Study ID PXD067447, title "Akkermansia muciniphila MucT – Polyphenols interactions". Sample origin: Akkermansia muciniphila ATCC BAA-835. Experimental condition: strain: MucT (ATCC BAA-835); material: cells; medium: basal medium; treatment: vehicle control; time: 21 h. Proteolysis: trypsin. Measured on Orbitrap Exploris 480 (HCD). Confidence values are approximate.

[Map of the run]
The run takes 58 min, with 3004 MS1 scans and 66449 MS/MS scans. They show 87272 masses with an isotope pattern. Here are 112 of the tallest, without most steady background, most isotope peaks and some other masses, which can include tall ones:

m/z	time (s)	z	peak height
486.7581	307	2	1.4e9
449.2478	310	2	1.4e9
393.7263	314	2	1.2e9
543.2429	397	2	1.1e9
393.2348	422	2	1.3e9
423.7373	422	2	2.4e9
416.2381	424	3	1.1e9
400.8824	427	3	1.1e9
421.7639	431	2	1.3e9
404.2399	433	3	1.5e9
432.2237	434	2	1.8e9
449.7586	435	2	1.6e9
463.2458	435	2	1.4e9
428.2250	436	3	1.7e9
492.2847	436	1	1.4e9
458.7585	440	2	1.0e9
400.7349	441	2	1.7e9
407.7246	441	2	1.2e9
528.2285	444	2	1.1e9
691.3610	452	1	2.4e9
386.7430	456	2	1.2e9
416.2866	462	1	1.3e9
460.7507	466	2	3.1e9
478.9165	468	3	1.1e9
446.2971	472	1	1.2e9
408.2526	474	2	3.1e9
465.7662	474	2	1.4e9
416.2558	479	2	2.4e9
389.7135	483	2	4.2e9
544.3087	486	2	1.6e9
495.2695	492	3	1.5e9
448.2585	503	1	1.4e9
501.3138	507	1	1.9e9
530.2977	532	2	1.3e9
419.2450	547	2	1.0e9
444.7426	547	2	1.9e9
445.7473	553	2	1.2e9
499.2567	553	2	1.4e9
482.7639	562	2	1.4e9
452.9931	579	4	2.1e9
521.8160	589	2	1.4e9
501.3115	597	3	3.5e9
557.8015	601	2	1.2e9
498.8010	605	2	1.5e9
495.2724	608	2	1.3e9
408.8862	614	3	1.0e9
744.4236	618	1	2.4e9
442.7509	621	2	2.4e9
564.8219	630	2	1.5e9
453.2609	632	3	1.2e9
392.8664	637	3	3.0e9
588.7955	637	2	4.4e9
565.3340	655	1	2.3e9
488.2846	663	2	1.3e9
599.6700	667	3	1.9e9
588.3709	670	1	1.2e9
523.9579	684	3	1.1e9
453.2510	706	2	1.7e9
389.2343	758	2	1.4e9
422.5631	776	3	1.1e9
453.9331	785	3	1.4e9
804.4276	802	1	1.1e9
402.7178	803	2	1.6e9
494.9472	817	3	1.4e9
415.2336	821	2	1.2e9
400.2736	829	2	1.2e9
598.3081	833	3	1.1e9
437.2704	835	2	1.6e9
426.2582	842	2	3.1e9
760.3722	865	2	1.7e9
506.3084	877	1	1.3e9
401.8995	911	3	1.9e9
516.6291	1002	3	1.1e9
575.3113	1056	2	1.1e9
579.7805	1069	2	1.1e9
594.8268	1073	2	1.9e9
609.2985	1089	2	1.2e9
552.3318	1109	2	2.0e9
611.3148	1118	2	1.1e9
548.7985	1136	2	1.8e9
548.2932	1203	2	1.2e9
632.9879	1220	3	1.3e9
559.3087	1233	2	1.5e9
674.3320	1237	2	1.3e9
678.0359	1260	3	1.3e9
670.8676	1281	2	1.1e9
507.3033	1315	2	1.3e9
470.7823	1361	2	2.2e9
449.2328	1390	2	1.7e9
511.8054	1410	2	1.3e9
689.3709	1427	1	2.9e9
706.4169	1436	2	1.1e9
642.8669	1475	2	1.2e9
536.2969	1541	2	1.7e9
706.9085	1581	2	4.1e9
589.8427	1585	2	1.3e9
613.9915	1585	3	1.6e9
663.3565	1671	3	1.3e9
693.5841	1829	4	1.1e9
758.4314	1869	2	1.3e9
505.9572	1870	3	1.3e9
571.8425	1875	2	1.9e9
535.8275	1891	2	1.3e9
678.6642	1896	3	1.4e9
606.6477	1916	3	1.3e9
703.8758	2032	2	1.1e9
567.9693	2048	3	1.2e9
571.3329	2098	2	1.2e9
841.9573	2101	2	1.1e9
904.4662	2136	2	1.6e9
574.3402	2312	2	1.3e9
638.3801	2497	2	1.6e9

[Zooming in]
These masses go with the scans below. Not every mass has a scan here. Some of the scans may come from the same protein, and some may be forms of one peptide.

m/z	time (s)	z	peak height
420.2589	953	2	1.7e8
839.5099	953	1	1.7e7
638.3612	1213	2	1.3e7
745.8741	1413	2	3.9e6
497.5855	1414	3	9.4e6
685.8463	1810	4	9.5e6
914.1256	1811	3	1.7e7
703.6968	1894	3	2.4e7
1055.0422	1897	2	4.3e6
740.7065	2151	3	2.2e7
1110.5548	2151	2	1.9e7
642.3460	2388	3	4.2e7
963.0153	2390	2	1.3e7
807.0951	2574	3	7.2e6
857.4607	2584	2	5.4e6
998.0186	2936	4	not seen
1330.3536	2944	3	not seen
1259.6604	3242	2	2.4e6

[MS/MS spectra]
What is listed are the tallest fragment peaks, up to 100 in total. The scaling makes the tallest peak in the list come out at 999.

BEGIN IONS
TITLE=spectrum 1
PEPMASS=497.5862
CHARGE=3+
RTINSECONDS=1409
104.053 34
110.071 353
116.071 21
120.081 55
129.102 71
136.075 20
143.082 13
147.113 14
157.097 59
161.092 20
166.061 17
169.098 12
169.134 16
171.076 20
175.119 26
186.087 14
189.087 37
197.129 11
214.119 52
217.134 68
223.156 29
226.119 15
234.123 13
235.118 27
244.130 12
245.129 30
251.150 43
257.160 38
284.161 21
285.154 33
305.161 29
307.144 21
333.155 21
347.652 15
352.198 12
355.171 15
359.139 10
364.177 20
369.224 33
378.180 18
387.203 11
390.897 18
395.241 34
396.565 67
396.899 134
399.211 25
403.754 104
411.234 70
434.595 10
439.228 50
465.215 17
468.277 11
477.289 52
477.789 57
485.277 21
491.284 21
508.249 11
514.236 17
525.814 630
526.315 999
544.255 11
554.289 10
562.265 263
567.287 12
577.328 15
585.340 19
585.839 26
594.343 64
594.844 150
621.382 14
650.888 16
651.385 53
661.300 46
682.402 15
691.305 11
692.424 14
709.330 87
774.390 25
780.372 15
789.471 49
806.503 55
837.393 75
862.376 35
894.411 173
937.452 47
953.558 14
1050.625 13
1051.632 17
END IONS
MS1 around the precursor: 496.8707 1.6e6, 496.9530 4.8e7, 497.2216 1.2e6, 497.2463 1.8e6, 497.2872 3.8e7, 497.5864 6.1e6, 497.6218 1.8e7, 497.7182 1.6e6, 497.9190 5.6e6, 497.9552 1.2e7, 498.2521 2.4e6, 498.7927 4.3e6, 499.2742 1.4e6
Peak annotations: {"175.119": "y1", "399.211": "y3", "514.236": "y4", "661.300": "y5", "774.390": "y6", "937.452": "y7", "567.287": "y9++", "244.130": "b2", "554.289": "b5", "245.129": "y2-NH3", "226.119": "b2-H2O", "171.076": "b3-NH3++", "110.071": "imm(H)", "120.081": "imm(F)", "136.075": "imm(Y)"}
ID: DKNPVYIFDHSR, 0.90
Likely co-fragmented peptide: STLHPFPALRPPR, charge 3, m/z 496.95; its peaks: b2 189.087, y3 369.224, b4 439.228, y7 806.503, y9 1050.625

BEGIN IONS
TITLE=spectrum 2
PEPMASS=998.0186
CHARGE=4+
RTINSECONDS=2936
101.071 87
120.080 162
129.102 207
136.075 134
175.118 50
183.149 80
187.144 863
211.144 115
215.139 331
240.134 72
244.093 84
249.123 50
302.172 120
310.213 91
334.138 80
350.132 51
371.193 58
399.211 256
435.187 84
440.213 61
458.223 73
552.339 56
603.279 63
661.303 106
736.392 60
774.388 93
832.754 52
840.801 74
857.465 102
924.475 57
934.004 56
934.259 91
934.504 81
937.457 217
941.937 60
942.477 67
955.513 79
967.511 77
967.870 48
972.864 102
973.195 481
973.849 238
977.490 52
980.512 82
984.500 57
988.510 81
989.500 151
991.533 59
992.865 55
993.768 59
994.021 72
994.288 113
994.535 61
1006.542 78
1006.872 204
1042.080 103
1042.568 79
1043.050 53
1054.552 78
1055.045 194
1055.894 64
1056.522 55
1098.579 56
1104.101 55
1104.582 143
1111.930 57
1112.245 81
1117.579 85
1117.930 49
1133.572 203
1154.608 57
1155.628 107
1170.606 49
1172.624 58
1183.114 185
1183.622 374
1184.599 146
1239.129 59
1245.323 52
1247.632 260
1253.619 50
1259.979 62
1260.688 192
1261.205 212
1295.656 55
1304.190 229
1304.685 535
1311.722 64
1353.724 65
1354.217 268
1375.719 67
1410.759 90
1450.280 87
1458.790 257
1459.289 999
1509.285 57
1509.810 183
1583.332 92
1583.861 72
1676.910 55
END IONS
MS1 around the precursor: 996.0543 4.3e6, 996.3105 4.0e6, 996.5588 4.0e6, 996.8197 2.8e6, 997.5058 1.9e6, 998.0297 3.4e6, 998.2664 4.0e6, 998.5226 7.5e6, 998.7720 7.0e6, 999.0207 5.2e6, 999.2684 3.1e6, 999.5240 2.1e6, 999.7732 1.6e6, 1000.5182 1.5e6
Relative to scan 1, this peptide measures about 2498.31 Da heavier. Shared peaks include that scan's y1, y3, y5, y6 and y7.
Peak annotations: {"175.118": "y1", "399.211": "y3", "661.303": "y5", "774.388": "y6", "937.457": "y7", "1133.572": "y9", "1247.632": "y10", "1375.719": "y11", "924.475": "y15++", "1054.552": "y17++", "1104.101": "y18++", "736.392": "y18+++", "1154.608": "y19++", "1183.114": "y20++", "1304.190": "y22++", "1353.724": "y23++", "1458.790": "y25++", "972.864": "y25+++", "1509.285": "y26++", "1006.542": "y26+++", "1098.579": "y28+++", "1117.579": "y29+++", "215.139": "b2", "302.172": "b3", "989.500": "y16-NH3++", "1239.129": "y21-NH3++", "1295.656": "y22-NH3++", "1450.280": "y25-NH3++", "371.193": "b4-H2O", "458.223": "b5-H2O", "187.144": "a2", "993.768": "precursor-NH3++++", "310.213": "internal PLV", "334.138": "internal GEF", "350.132": "internal YGE", "435.187": "internal GEFT", "552.339": "internal PLVLE", "101.071": "imm(Q)", "120.080": "imm(F)", "136.075": "imm(Y)", "994.021": "precursor-NH3++++ isotope", "1006.872": "y26+++ isotope", "1055.045": "y17++ isotope", "1183.622": "y20++ isotope", "1304.685": "y22++ isotope"}
ID: TISSSYGEFTPLVLEGTVLFQTKDKNPVYIFDHSR, 0.99

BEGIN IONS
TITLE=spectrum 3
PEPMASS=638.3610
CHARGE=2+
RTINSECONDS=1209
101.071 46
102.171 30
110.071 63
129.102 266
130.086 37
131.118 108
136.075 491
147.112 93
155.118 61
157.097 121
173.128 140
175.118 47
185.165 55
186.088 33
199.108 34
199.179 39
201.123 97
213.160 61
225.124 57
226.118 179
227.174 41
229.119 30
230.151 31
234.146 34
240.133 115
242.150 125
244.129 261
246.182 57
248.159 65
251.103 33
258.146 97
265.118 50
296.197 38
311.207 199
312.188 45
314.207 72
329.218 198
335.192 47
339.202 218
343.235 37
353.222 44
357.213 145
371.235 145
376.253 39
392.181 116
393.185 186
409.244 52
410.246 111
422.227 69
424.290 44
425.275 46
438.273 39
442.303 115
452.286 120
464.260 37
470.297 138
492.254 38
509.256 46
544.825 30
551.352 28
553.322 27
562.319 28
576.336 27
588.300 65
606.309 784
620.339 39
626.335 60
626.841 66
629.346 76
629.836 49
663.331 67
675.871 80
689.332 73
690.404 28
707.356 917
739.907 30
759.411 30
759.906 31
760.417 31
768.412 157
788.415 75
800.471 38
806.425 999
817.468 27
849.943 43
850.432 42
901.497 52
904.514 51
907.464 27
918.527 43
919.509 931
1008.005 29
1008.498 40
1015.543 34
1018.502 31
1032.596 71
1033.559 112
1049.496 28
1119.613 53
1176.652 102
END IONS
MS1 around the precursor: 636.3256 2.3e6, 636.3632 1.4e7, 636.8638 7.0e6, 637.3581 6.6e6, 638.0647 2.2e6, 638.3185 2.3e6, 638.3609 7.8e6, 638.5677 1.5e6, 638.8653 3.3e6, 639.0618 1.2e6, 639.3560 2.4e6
Peak annotations: {"147.112": "y1", "234.146": "y2", "335.192": "y3", "422.227": "y4", "509.256": "y5", "606.309": "y6", "707.356": "y7", "806.425": "y8", "919.509": "y9", "1032.596": "y10", "1176.652": "y12", "157.097": "b2", "244.129": "b3", "357.213": "b4", "470.297": "b5", "130.086": "y1-NH3", "588.300": "y6-H2O", "788.415": "y8-H2O", "901.497": "y9-H2O", "226.118": "b3-H2O", "339.202": "b4-H2O", "452.286": "b5-H2O", "551.352": "b6-H2O", "129.102": "a2", "329.218": "a4", "442.303": "a5", "173.128": "internal SI-CO", "185.165": "internal LV-CO", "199.108": "internal TP", "199.179": "internal IL-CO", "201.123": "internal SI", "213.160": "internal LV", "227.174": "internal IL", "240.133": "internal GSI-H2O", "258.146": "internal GSI", "296.197": "internal SIL-H2O", "314.207": "internal SIL"}
ID: VGSILVTPSSTSK, 0.99

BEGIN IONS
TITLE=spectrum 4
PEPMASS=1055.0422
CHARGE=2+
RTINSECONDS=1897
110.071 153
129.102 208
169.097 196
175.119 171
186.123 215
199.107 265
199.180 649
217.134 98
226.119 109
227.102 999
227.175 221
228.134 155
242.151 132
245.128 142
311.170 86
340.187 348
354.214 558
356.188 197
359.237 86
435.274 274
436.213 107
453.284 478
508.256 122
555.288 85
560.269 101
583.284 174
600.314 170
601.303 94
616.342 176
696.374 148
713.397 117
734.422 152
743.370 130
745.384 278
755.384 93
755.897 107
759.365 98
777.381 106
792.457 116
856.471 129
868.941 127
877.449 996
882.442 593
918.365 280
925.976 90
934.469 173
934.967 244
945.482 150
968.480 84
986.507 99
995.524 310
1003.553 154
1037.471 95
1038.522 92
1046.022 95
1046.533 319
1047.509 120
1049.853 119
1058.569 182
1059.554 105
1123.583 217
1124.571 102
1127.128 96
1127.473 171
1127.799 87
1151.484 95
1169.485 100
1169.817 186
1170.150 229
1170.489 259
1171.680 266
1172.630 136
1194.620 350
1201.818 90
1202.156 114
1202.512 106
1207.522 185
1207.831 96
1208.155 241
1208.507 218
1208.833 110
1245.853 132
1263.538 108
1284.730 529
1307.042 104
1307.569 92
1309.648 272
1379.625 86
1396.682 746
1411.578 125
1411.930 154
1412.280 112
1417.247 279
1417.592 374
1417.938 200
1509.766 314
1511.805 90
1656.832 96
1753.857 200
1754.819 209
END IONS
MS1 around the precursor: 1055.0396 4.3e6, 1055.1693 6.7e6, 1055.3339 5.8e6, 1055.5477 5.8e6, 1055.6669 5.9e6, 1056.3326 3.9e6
Peak annotations: {"175.119": "y1", "359.237": "y3", "616.342": "y5", "745.384": "y6", "882.442": "y7", "995.524": "y8", "1123.583": "y9", "1194.620": "y10", "1309.648": "y11", "1396.682": "y12", "1509.766": "y13", "755.384": "y13++", "1656.832": "y14", "877.449": "y15++", "934.469": "y16++", "242.151": "b3", "356.188": "b4", "600.314": "b6", "713.397": "b7", "868.941": "y15-NH3++", "436.213": "b5-NH3", "583.284": "b6-NH3", "696.374": "b7-NH3", "968.480": "b10-H2O", "1046.022": "precursor-H2O++", "1046.533": "precursor-NH3++", "560.269": "internal PFLSD", "110.071": "imm(H)", "934.967": "y16++ isotope"}
ID: AGLNPFLSDAQIHEQEAIR, 0.99

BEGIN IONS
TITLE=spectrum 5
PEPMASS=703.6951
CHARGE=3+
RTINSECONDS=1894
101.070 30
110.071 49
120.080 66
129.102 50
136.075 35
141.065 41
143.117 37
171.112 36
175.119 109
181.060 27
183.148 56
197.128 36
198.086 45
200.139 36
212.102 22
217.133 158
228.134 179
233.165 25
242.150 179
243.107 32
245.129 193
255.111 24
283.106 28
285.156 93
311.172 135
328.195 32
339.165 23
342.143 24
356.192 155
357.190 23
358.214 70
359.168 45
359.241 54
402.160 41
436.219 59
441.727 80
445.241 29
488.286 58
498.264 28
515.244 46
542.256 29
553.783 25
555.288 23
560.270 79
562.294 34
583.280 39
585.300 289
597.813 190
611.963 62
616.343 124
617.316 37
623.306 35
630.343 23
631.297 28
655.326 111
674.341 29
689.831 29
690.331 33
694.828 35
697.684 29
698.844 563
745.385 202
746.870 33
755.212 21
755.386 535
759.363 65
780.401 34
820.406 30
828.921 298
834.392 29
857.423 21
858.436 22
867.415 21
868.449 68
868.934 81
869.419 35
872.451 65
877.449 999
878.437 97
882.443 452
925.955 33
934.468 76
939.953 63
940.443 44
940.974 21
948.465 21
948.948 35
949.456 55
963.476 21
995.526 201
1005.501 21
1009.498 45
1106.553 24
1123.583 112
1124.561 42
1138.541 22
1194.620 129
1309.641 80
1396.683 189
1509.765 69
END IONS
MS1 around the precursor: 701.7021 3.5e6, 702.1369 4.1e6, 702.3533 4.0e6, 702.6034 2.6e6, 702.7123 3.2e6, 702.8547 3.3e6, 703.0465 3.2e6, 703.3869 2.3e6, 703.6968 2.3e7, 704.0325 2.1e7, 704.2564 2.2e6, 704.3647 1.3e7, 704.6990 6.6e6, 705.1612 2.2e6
Same neutral mass as scan 4, in a different charge state and at about the same time. Shared peaks include that scan's y9, y10, y11, y12, y13, y13++, y15++ and y16++.
Peak annotations: {"175.119": "y1", "359.241": "y3", "488.286": "y4", "616.343": "y5", "745.385": "y6", "882.443": "y7", "441.727": "y7++", "995.526": "y8", "498.264": "y8++", "1123.583": "y9", "562.294": "y9++", "1194.620": "y10", "597.813": "y10++", "1309.641": "y11", "655.326": "y11++", "1396.683": "y12", "698.844": "y12++", "1509.765": "y13", "755.386": "y13++", "828.921": "y14++", "877.449": "y15++", "934.468": "y16++", "242.150": "b3", "356.192": "b4", "1106.553": "y9-NH3", "553.783": "y9-NH3++", "689.831": "y12-H2O++", "690.331": "y12-NH3++", "746.870": "y13-NH3++", "820.406": "y14-NH3++", "868.449": "y15-H2O++", "868.934": "y15-NH3++", "925.955": "y16-NH3++", "339.165": "b4-NH3", "436.219": "b5-NH3", "583.280": "b6-NH3", "674.341": "b13-NH3++", "867.415": "b16-NH3++", "101.070": "a2", "328.195": "a4", "697.684": "precursor-H2O+++", "143.117": "internal GL-CO", "171.112": "internal GL", "200.139": "internal LN-CO", "212.102": "internal NP", "217.133": "internal PF-CO", "228.134": "internal LN", "245.129": "internal PF", "285.156": "internal GLN", "358.214": "internal PFL", "359.168": "internal NPF", "402.160": "internal SDAQ", "445.241": "internal PFLS", "560.270": "internal PFLSD", "110.071": "imm(H)", "120.080": "imm(F)"}
ID: AGLNPFLSDAQIHEQEAIR, 0.99

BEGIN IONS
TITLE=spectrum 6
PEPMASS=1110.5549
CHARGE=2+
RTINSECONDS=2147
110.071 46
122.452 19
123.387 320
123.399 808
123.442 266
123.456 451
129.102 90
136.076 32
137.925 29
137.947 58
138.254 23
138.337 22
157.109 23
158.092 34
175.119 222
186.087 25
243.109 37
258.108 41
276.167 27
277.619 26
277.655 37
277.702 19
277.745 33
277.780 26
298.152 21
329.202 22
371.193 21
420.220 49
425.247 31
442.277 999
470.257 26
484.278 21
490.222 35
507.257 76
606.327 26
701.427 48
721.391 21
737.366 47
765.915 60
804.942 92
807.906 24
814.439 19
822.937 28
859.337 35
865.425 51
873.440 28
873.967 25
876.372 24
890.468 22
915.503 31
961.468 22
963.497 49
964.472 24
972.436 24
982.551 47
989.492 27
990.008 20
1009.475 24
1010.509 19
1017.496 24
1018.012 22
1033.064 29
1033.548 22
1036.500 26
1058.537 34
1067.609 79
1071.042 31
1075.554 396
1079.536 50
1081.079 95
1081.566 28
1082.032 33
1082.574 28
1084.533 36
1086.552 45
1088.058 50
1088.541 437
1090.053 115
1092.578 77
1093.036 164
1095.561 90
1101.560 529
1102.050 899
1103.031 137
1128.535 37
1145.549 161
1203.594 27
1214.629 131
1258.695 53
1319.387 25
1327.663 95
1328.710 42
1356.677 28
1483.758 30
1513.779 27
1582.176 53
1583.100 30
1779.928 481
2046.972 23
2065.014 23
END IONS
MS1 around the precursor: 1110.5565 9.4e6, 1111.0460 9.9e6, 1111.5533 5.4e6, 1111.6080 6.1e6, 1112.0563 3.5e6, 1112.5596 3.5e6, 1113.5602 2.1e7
Peak annotations: {"175.119": "y1", "276.167": "y2", "420.220": "y4", "507.257": "y5", "606.327": "y6", "737.366": "y7", "865.425": "y8", "1075.554": "y10", "765.915": "y13++", "822.937": "y14++", "989.492": "y17++", "1018.012": "y18++", "1082.032": "y19++", "186.087": "b2", "243.109": "b3", "876.372": "b8", "1145.549": "b10", "1483.758": "b13", "807.906": "b14++", "157.109": "y1-H2O", "490.222": "y5-NH3", "961.468": "y9-NH3", "1058.537": "y10-NH3", "1214.629": "y11-NH3", "1513.779": "y13-NH3", "859.337": "b8-NH3", "972.436": "b9-NH3", "1128.535": "b10-NH3", "964.472": "b18-NH3++", "158.092": "a2", "1101.560": "precursor-H2O++", "1102.050": "precursor-NH3++"}
ID: GQGMTTNWLRPIQMVSGSTR, 0.99
Likely co-fragmented peptide: GAELLEKFLKEYRSDPVAR, charge 2, m/z 1111.10; its peaks: b3 258.108, b4 371.193, y4 442.277, b5 484.278, y8 963.497, b15 1779.928

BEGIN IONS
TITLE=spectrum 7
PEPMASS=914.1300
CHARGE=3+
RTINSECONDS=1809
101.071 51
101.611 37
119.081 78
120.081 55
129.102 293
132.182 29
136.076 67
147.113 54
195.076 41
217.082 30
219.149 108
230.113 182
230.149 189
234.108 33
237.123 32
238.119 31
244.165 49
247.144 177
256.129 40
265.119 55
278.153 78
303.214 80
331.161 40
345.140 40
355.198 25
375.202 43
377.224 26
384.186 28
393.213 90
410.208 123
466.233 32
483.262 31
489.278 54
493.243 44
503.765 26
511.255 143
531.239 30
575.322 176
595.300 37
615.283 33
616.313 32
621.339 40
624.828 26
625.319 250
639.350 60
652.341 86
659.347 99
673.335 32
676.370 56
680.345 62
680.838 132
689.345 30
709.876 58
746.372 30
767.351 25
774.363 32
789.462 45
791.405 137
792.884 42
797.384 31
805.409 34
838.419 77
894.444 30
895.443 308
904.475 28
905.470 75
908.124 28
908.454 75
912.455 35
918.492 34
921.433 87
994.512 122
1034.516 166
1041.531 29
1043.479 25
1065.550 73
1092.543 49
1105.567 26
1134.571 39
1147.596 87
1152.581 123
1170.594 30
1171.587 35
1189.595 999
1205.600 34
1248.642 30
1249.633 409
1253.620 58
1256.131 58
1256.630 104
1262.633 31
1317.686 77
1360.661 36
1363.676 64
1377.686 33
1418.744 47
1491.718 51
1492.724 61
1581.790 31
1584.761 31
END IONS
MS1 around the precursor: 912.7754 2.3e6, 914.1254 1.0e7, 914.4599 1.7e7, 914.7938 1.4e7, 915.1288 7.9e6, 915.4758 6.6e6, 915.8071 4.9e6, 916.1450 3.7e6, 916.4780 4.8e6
Peak annotations: {"147.113": "y1", "303.214": "y2", "489.278": "y4", "652.341": "y5", "838.419": "y6", "895.443": "y7", "994.512": "y8", "1065.550": "y9", "1152.581": "y10", "1249.633": "y11", "625.319": "y11++", "1377.686": "y12", "689.345": "y12++", "1492.724": "y13", "797.384": "y14++", "1105.567": "y19++", "1205.600": "y21++", "1256.131": "y22++", "230.113": "b2", "331.161": "b3", "531.239": "b5", "774.363": "b7", "921.433": "b8", "1034.516": "b9", "1147.596": "b10", "1248.642": "b11", "624.828": "b11++", "1363.676": "b12", "746.372": "b13++", "129.102": "y1-H2O", "1134.571": "y10-H2O", "1360.661": "y12-NH3", "680.345": "y12-H2O++", "680.838": "y12-NH3++", "384.186": "b4-H2O", "616.313": "b11-NH3++", "673.335": "b12-H2O++", "908.124": "precursor-H2O+++", "908.454": "precursor-NH3+++", "217.082": "internal TD", "238.119": "internal PSA-H2O", "256.129": "internal PSA", "345.140": "internal TDQ", "355.198": "internal PSAV", "101.071": "imm(Q)", "120.081": "imm(F)", "136.076": "imm(Y)", "1256.630": "y22++ isotope"}
ID: TQTAEKDFILTDQPSAVGWYADRK, 0.90

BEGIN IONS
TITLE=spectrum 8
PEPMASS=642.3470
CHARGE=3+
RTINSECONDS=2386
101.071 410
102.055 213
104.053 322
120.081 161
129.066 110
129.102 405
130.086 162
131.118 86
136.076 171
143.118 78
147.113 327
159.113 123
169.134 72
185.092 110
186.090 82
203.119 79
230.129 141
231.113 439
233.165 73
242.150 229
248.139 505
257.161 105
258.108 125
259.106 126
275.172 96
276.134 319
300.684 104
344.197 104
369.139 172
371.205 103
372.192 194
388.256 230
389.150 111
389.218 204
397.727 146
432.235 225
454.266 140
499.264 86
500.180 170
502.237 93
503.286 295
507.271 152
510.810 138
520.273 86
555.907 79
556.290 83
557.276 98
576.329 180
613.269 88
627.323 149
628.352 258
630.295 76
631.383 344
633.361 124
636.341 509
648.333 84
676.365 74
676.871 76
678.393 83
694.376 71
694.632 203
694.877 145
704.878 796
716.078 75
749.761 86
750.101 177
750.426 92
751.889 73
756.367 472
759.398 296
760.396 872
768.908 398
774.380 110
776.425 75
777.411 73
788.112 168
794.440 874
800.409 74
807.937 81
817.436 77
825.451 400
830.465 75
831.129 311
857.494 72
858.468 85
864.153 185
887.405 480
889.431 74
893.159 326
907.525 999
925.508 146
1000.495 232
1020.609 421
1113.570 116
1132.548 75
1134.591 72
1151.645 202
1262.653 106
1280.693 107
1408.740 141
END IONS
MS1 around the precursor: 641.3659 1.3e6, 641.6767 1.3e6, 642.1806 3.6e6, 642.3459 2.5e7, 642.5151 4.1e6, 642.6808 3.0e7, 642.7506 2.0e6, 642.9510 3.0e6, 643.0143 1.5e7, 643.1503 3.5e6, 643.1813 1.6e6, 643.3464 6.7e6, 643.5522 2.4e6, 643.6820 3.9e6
Peak annotations: {"147.113": "y1", "275.172": "y2", "388.256": "y3", "503.286": "y4", "631.383": "y5", "794.440": "y6", "397.727": "y6++", "907.525": "y7", "454.266": "y7++", "1020.609": "y8", "510.810": "y8++", "1151.645": "y9", "576.329": "y9++", "1280.693": "y10", "676.365": "y11++", "1408.740": "y12", "704.878": "y12++", "768.908": "y13++", "825.451": "y14++", "276.134": "b2", "389.218": "b3", "774.380": "b7", "129.102": "y1-H2O", "130.086": "y1-NH3", "257.161": "y2-H2O", "776.425": "y6-H2O", "777.411": "y6-NH3", "259.106": "b2-NH3", "371.205": "b3-H2O", "372.192": "b3-NH3", "499.264": "b4-H2O", "556.290": "b5-H2O", "557.276": "b5-NH3", "627.323": "b6-H2O", "756.367": "b7-H2O", "887.405": "b8-H2O", "1000.495": "b9-H2O", "1113.570": "b10-H2O", "101.071": "a1", "248.139": "a2", "636.341": "precursor-H2O+++", "129.066": "internal GA", "242.150": "internal IQ", "258.108": "internal GAE", "389.150": "internal GAEM", "520.273": "internal LYKD", "102.055": "imm(E)", "104.053": "imm(M)", "120.081": "imm(F)", "136.076": "imm(Y)", "676.871": "y11++ isotope"}
ID: QFIQGAEMILYKDLQK, 0.99

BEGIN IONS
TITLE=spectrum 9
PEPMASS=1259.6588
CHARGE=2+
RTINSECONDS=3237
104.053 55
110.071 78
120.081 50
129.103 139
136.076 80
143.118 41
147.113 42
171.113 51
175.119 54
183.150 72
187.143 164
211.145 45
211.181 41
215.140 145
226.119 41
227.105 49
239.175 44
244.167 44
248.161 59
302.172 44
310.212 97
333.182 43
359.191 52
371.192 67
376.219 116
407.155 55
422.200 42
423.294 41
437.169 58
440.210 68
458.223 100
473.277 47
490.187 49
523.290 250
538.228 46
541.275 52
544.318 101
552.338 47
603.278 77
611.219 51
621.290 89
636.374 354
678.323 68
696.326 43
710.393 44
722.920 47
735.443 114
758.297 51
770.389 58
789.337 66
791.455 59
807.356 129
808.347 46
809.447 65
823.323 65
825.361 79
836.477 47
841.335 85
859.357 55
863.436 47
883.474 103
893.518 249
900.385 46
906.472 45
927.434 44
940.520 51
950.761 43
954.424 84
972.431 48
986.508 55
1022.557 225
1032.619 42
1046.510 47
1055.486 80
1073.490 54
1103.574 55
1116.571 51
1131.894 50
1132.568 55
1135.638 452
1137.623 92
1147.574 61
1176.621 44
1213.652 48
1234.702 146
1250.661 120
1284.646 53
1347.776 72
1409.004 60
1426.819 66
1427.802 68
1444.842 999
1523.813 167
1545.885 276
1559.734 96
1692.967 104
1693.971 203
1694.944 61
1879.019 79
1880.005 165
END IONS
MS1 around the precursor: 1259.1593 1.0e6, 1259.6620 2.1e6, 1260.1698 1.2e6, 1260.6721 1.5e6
Peak annotations: {"147.113": "y1", "248.161": "y2", "376.219": "y3", "523.290": "y4", "636.374": "y5", "735.443": "y6", "836.477": "y7", "893.518": "y8", "1022.557": "y9", "1135.638": "y10", "1234.702": "y11", "1347.776": "y12", "1444.842": "y13", "722.920": "y13++", "1545.885": "y14", "1692.967": "y15", "1879.019": "y17", "215.140": "b2", "302.172": "b3", "696.326": "b7", "825.361": "b8", "972.431": "b9", "1073.490": "b10", "129.103": "y1-H2O", "359.191": "y3-NH3", "1426.819": "y13-H2O", "1427.802": "y13-NH3", "371.192": "b4-H2O", "458.223": "b5-H2O", "621.290": "b6-H2O", "678.323": "b7-H2O", "807.356": "b8-H2O", "954.424": "b9-H2O", "1055.486": "b10-H2O", "187.143": "a2", "1250.661": "precursor-NH3++", "183.150": "internal PL-CO", "211.145": "internal PL", "310.212": "internal PLV", "437.169": "internal SYGE", "552.338": "internal PLVLE", "120.081": "imm(F)", "136.076": "imm(Y)", "1693.971": "y15 isotope"}
ID: TISSSYGEFTPLVLEGTVLFQTK isolated at M+1, 0.99

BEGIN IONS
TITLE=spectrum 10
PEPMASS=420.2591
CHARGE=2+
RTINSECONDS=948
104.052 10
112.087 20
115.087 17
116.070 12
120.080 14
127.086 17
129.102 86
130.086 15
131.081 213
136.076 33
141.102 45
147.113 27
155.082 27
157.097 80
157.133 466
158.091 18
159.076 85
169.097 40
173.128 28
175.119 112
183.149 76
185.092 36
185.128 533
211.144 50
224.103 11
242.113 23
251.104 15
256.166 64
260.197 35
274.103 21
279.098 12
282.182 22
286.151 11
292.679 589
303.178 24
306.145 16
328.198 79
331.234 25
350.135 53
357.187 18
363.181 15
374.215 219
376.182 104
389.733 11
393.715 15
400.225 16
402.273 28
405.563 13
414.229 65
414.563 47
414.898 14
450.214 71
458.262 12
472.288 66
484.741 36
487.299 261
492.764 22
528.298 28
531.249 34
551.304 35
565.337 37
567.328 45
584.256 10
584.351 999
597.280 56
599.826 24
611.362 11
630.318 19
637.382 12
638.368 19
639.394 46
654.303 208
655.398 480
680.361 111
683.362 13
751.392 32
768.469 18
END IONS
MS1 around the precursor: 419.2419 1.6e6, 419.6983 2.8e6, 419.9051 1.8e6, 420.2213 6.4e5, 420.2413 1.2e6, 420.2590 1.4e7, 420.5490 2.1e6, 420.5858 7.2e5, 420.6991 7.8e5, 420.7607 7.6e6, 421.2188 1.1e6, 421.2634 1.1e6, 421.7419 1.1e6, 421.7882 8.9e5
Peak annotations: {"175.119": "y1", "303.178": "y2", "374.215": "y3", "487.299": "y4", "584.351": "y5", "292.679": "y5++", "328.198": "y6++", "768.469": "y7", "185.128": "b2", "256.166": "b3", "158.091": "y1-NH3", "286.151": "y2-NH3", "357.187": "y3-NH3", "567.328": "y5-NH3", "638.368": "y6-NH3", "157.133": "a2", "141.102": "internal AP-CO", "169.097": "internal AP", "183.149": "internal PL-CO", "211.144": "internal PL", "282.182": "internal LAP", "112.087": "imm(R-NH3)"}
ID: ALAPLAQR, 0.99
Likely co-fragmented peptide: SPGFSGMR, charge 2, m/z 419.70; its peaks: b2 185.092, b3 242.113, y3 363.181, y4 450.214, y5 597.280, y6 654.303

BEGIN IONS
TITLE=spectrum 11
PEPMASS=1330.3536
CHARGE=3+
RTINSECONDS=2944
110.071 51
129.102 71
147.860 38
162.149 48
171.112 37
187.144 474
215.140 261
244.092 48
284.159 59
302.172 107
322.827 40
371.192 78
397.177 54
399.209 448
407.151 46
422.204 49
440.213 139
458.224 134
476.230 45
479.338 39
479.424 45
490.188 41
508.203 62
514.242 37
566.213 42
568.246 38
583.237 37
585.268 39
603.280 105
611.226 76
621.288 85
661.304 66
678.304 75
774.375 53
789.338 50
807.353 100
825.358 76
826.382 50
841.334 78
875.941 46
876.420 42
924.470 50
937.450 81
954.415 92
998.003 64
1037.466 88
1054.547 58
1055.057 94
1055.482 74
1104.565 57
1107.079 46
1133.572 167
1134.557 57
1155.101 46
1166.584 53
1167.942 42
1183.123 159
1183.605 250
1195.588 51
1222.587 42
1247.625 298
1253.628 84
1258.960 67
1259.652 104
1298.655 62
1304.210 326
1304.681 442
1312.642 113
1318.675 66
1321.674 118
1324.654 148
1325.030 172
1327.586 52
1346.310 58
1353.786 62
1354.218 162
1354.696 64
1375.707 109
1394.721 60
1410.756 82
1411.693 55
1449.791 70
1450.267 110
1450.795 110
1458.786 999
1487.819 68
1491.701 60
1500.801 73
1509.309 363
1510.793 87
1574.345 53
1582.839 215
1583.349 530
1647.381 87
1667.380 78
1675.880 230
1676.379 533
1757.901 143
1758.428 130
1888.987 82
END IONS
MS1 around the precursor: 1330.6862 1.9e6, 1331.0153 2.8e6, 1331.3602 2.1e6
Same neutral mass as scan 2, in a different charge state and at about the same time. The peaks in common include that scan's y9, y10, y11, y15++, y17++, y20++, y25++ and y26++.
Peak annotations: {"399.209": "y3", "514.242": "y4", "661.304": "y5", "774.375": "y6", "937.450": "y7", "1133.572": "y9", "1247.625": "y10", "1375.707": "y11", "924.470": "y15++", "998.003": "y16++", "1054.547": "y17++", "1183.123": "y20++", "1458.786": "y25++", "1509.309": "y26++", "1582.839": "y27++", "1647.381": "y28++", "1675.880": "y29++", "215.140": "b2", "302.172": "b3", "476.230": "b5", "825.358": "b8", "1449.791": "y25-H2O++", "1450.267": "y25-NH3++", "1500.801": "y26-NH3++", "1574.345": "y27-NH3++", "1667.380": "y29-NH3++", "284.159": "b3-H2O", "371.192": "b4-H2O", "458.224": "b5-H2O", "621.288": "b6-H2O", "678.304": "b7-H2O", "807.353": "b8-H2O", "954.415": "b9-H2O", "1055.482": "b10-H2O", "1298.655": "b24-H2O++", "187.144": "a2", "1324.654": "precursor-NH3+++", "110.071": "imm(H)", "1055.057": "y17++ isotope", "1583.349": "y27++ isotope", "1676.379": "y29++ isotope"}
ID: TISSSYGEFTPLVLEGTVLFQTKDKNPVYIFDHSR, 0.99

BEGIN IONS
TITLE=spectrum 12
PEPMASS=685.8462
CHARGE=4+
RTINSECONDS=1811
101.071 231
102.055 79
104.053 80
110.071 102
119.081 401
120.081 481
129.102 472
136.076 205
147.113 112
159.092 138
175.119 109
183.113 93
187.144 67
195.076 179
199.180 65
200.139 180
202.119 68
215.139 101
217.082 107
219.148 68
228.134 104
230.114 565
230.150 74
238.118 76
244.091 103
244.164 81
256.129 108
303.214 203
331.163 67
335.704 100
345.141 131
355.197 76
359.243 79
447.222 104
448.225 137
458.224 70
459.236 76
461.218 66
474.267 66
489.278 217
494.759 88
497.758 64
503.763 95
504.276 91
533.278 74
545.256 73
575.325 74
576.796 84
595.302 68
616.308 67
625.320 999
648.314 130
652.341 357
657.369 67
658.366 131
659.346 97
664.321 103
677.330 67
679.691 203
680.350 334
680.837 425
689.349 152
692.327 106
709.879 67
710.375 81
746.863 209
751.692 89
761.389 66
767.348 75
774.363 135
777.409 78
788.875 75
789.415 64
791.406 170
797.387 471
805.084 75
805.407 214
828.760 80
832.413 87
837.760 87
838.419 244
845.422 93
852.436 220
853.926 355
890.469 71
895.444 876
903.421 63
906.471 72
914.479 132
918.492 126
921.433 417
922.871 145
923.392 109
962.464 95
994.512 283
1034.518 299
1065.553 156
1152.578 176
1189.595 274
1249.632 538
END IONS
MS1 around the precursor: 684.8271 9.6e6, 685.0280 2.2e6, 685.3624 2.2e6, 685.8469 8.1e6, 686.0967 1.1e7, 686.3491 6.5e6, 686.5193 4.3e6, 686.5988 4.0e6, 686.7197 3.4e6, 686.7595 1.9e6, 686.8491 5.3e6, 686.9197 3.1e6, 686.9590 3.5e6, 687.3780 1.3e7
Same neutral mass as scan 7, in a different charge state and at about the same time. The peaks in common include scan 7's y7, y8, y9, y10, y11, y11++, y12++ and y14++.
Peak annotations: {"147.113": "y1", "303.214": "y2", "489.278": "y4", "652.341": "y5", "838.419": "y6", "895.444": "y7", "448.225": "y7++", "994.512": "y8", "497.758": "y8++", "1065.553": "y9", "533.278": "y9++", "1152.578": "y10", "576.796": "y10++", "1249.632": "y11", "625.320": "y11++", "689.349": "y12++", "746.863": "y13++", "797.387": "y14++", "853.926": "y15++", "837.760": "y22+++", "230.114": "b2", "331.163": "b3", "774.363": "b7", "921.433": "b8", "461.218": "b8++", "1034.518": "b9", "129.102": "y1-H2O", "680.350": "y12-H2O++", "680.837": "y12-NH3++", "788.875": "y14-NH3++", "845.422": "y15-NH3++", "903.421": "b8-H2O", "616.308": "b11-NH3++", "202.119": "a2", "187.144": "internal LT-CO", "215.139": "internal LT", "217.082": "internal TD", "228.134": "internal AVG", "238.118": "internal PSA-H2O", "244.091": "internal DQ", "256.129": "internal PSA", "345.141": "internal TDQ", "355.197": "internal PSAV", "458.224": "internal LTDQ", "101.071": "imm(Q)", "102.055": "imm(E)", "120.081": "imm(F)", "136.076": "imm(Y)", "159.092": "imm(W)"}
ID: TQTAEKDFILTDQPSAVGWYADRK, 0.99

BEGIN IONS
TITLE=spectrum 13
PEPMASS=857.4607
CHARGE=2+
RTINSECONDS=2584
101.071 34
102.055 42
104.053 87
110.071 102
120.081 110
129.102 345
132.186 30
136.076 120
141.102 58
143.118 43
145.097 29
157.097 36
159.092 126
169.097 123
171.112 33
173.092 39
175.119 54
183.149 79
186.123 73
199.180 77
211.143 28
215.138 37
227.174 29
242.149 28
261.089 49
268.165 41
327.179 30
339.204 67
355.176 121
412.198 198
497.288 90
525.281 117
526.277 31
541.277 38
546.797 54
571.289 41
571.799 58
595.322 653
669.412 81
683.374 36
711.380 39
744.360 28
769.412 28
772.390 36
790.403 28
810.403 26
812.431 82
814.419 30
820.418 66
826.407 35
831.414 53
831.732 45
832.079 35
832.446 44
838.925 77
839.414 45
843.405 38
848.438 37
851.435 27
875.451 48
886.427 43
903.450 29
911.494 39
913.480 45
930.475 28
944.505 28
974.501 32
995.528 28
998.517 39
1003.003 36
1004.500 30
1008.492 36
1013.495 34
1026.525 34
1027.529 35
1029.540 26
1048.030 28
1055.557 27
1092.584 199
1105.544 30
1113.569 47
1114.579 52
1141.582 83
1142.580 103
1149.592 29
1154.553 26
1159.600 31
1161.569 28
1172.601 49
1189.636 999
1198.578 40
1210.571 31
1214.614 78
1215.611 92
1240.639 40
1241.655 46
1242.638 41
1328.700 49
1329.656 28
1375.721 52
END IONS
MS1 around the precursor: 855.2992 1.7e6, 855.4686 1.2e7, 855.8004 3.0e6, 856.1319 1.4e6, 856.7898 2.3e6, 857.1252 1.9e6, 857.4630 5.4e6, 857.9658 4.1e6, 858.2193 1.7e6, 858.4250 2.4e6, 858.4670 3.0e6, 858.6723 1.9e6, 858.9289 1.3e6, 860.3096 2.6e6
Peak annotations: {"175.119": "y1", "669.412": "y6", "995.528": "y8", "1092.584": "y9", "546.797": "y9++", "1189.636": "y10", "595.322": "y10++", "1375.721": "y11", "171.112": "b2", "268.165": "b3", "339.204": "b4", "525.281": "b5", "1142.580": "b10", "1172.601": "y10-NH3", "143.118": "a2", "497.288": "a5", "1114.579": "a10", "848.438": "precursor-H2O++", "141.102": "internal PA-CO", "169.097": "internal PA", "183.149": "internal IP-CO", "211.143": "internal IP", "355.176": "internal PAW", "136.076": "imm(Y)", "159.092": "imm(W)"}
ID: GIPAWPPYYPLGLNR, 0.99
Likely co-fragmented peptide: ELRNAVETLDVITSDVTGIHATGR, charge 3, m/z 856.45; its peaks: b7 812.431, b8 913.480, y11 1113.569, b10 1141.582, y12 1214.614

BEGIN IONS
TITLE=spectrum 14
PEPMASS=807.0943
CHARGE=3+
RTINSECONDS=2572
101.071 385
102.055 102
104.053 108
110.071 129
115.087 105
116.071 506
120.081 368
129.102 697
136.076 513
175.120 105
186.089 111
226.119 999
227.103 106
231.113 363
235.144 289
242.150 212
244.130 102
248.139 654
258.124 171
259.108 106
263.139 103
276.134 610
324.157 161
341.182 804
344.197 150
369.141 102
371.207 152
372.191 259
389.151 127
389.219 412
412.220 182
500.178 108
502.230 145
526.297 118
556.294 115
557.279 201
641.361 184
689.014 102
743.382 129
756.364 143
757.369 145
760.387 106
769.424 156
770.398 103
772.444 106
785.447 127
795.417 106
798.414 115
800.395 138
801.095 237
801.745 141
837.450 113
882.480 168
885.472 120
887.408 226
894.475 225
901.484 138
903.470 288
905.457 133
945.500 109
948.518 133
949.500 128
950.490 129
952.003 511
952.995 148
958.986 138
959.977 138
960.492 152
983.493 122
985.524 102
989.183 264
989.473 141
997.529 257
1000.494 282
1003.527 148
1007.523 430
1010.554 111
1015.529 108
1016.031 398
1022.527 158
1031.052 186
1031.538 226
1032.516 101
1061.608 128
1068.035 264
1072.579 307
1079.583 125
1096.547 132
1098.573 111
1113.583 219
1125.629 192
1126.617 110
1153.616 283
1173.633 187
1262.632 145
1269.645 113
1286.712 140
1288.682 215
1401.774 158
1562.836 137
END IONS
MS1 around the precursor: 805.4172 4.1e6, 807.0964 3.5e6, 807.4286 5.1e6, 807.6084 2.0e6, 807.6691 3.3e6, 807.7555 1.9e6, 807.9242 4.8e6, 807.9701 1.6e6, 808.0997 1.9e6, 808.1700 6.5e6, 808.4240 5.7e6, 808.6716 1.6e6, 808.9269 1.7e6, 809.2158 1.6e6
Compared with scan 8, this peptide measures about 494.24 Da heavier. The peaks in common include scan 8's b2 and b3. Moved by the same mass: that scan's y1 to 641.361 (y6 here), y2 to 769.424 (y7 here), y4 to 997.529 (y9 here), y5 to 1125.629 (y10 here), y6 to 1288.682 (y11 here).
Peak annotations: {"116.071": "y1", "244.130": "y2", "341.182": "y3", "412.220": "y4", "641.361": "y6", "769.424": "y7", "997.529": "y9", "1125.629": "y10", "1288.682": "y11", "1401.774": "y12", "952.003": "y17++", "1016.031": "y18++", "1072.579": "y19++", "276.134": "b2", "389.219": "b3", "226.119": "y2-H2O", "227.103": "y2-NH3", "324.157": "y3-NH3", "1007.523": "y18-NH3++", "258.124": "b2-H2O", "259.108": "b2-NH3", "371.207": "b3-H2O", "372.191": "b3-NH3", "556.294": "b5-H2O", "557.279": "b5-NH3", "756.364": "b7-H2O", "887.408": "b8-H2O", "1000.494": "b9-H2O", "1113.583": "b10-H2O", "760.387": "b13-H2O++", "945.500": "b16-NH3++", "1031.052": "b18-H2O++", "1031.538": "b18-NH3++", "1079.583": "b19-H2O++", "101.071": "a1", "248.139": "a2", "801.095": "precursor-H2O+++", "186.089": "internal QG", "242.150": "internal IQ", "389.151": "internal GAEM", "102.055": "imm(E)", "104.053": "imm(M)", "120.081": "imm(F)", "136.076": "imm(Y)"}
ID: QFIQGAEMILYKDLQKTAPQP, 0.99

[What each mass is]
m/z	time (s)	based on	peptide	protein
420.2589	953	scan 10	ALAPLAQR	Glycosyltransferase RgtA/B/C/D-like domain-containing protein (B2UMU9)
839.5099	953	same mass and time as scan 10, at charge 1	ALAPLAQR	Glycosyltransferase RgtA/B/C/D-like domain-containing protein (B2UMU9)
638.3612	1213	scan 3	VGSILVTPSSTSK	Glycosyltransferase RgtA/B/C/D-like domain-containing protein (B2UMU9)
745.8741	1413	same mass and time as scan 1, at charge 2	DKNPVYIFDHSR	Glycosyltransferase RgtA/B/C/D-like domain-containing protein (B2UMU9)
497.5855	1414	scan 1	DKNPVYIFDHSR	Glycosyltransferase RgtA/B/C/D-like domain-containing protein (B2UMU9)
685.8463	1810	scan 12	TQTAEKDFILTDQPSAVGWYADRK	Glycosyltransferase RgtA/B/C/D-like domain-containing protein (B2UMU9)
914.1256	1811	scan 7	TQTAEKDFILTDQPSAVGWYADRK	Glycosyltransferase RgtA/B/C/D-like domain-containing protein (B2UMU9)
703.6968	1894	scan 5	AGLNPFLSDAQIHEQEAIR	Glycosyltransferase RgtA/B/C/D-like domain-containing protein (B2UMU9)
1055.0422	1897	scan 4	AGLNPFLSDAQIHEQEAIR	Glycosyltransferase RgtA/B/C/D-like domain-containing protein (B2UMU9)
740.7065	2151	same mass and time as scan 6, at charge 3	GQGMTTNWLRPIQMVSGSTR	Glycosyltransferase RgtA/B/C/D-like domain-containing protein (B2UMU9)
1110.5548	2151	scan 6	GQGMTTNWLRPIQMVSGSTR	Glycosyltransferase RgtA/B/C/D-like domain-containing protein (B2UMU9)
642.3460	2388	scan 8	QFIQGAEMILYKDLQK	Glycosyltransferase RgtA/B/C/D-like domain-containing protein (B2UMU9)
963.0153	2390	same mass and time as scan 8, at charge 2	QFIQGAEMILYKDLQK	Glycosyltransferase RgtA/B/C/D-like domain-containing protein (B2UMU9)
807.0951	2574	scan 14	QFIQGAEMILYKDLQKTAPQP	Glycosyltransferase RgtA/B/C/D-like domain-containing protein (B2UMU9)
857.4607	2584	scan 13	GIPAWPPYYPLGLNR	Glycosyltransferase RgtA/B/C/D-like domain-containing protein (B2UMU9)
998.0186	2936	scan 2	TISSSYGEFTPLVLEGTVLFQTKDKNPVYIFDHSR	Glycosyltransferase RgtA/B/C/D-like domain-containing protein (B2UMU9)
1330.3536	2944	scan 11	TISSSYGEFTPLVLEGTVLFQTKDKNPVYIFDHSR	Glycosyltransferase RgtA/B/C/D-like domain-containing protein (B2UMU9)
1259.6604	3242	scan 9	TISSSYGEFTPLVLEGTVLFQTK isolated at M+1	Glycosyltransferase RgtA/B/C/D-like domain-containing protein (B2UMU9)

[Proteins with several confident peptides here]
- Scans 1, 2, 3, 4, 5, 6, 7, 8, 9, 10, 11, 12, 13 and 14: 11 peptides of Glycosyltransferase RgtA/B/C/D-like domain-containing protein (Amuc_0313, B2UMU9). These scans cover residues 52-90, 472-486, 490-513, 538-550, 555-597 and 605-625 of its 625 residues.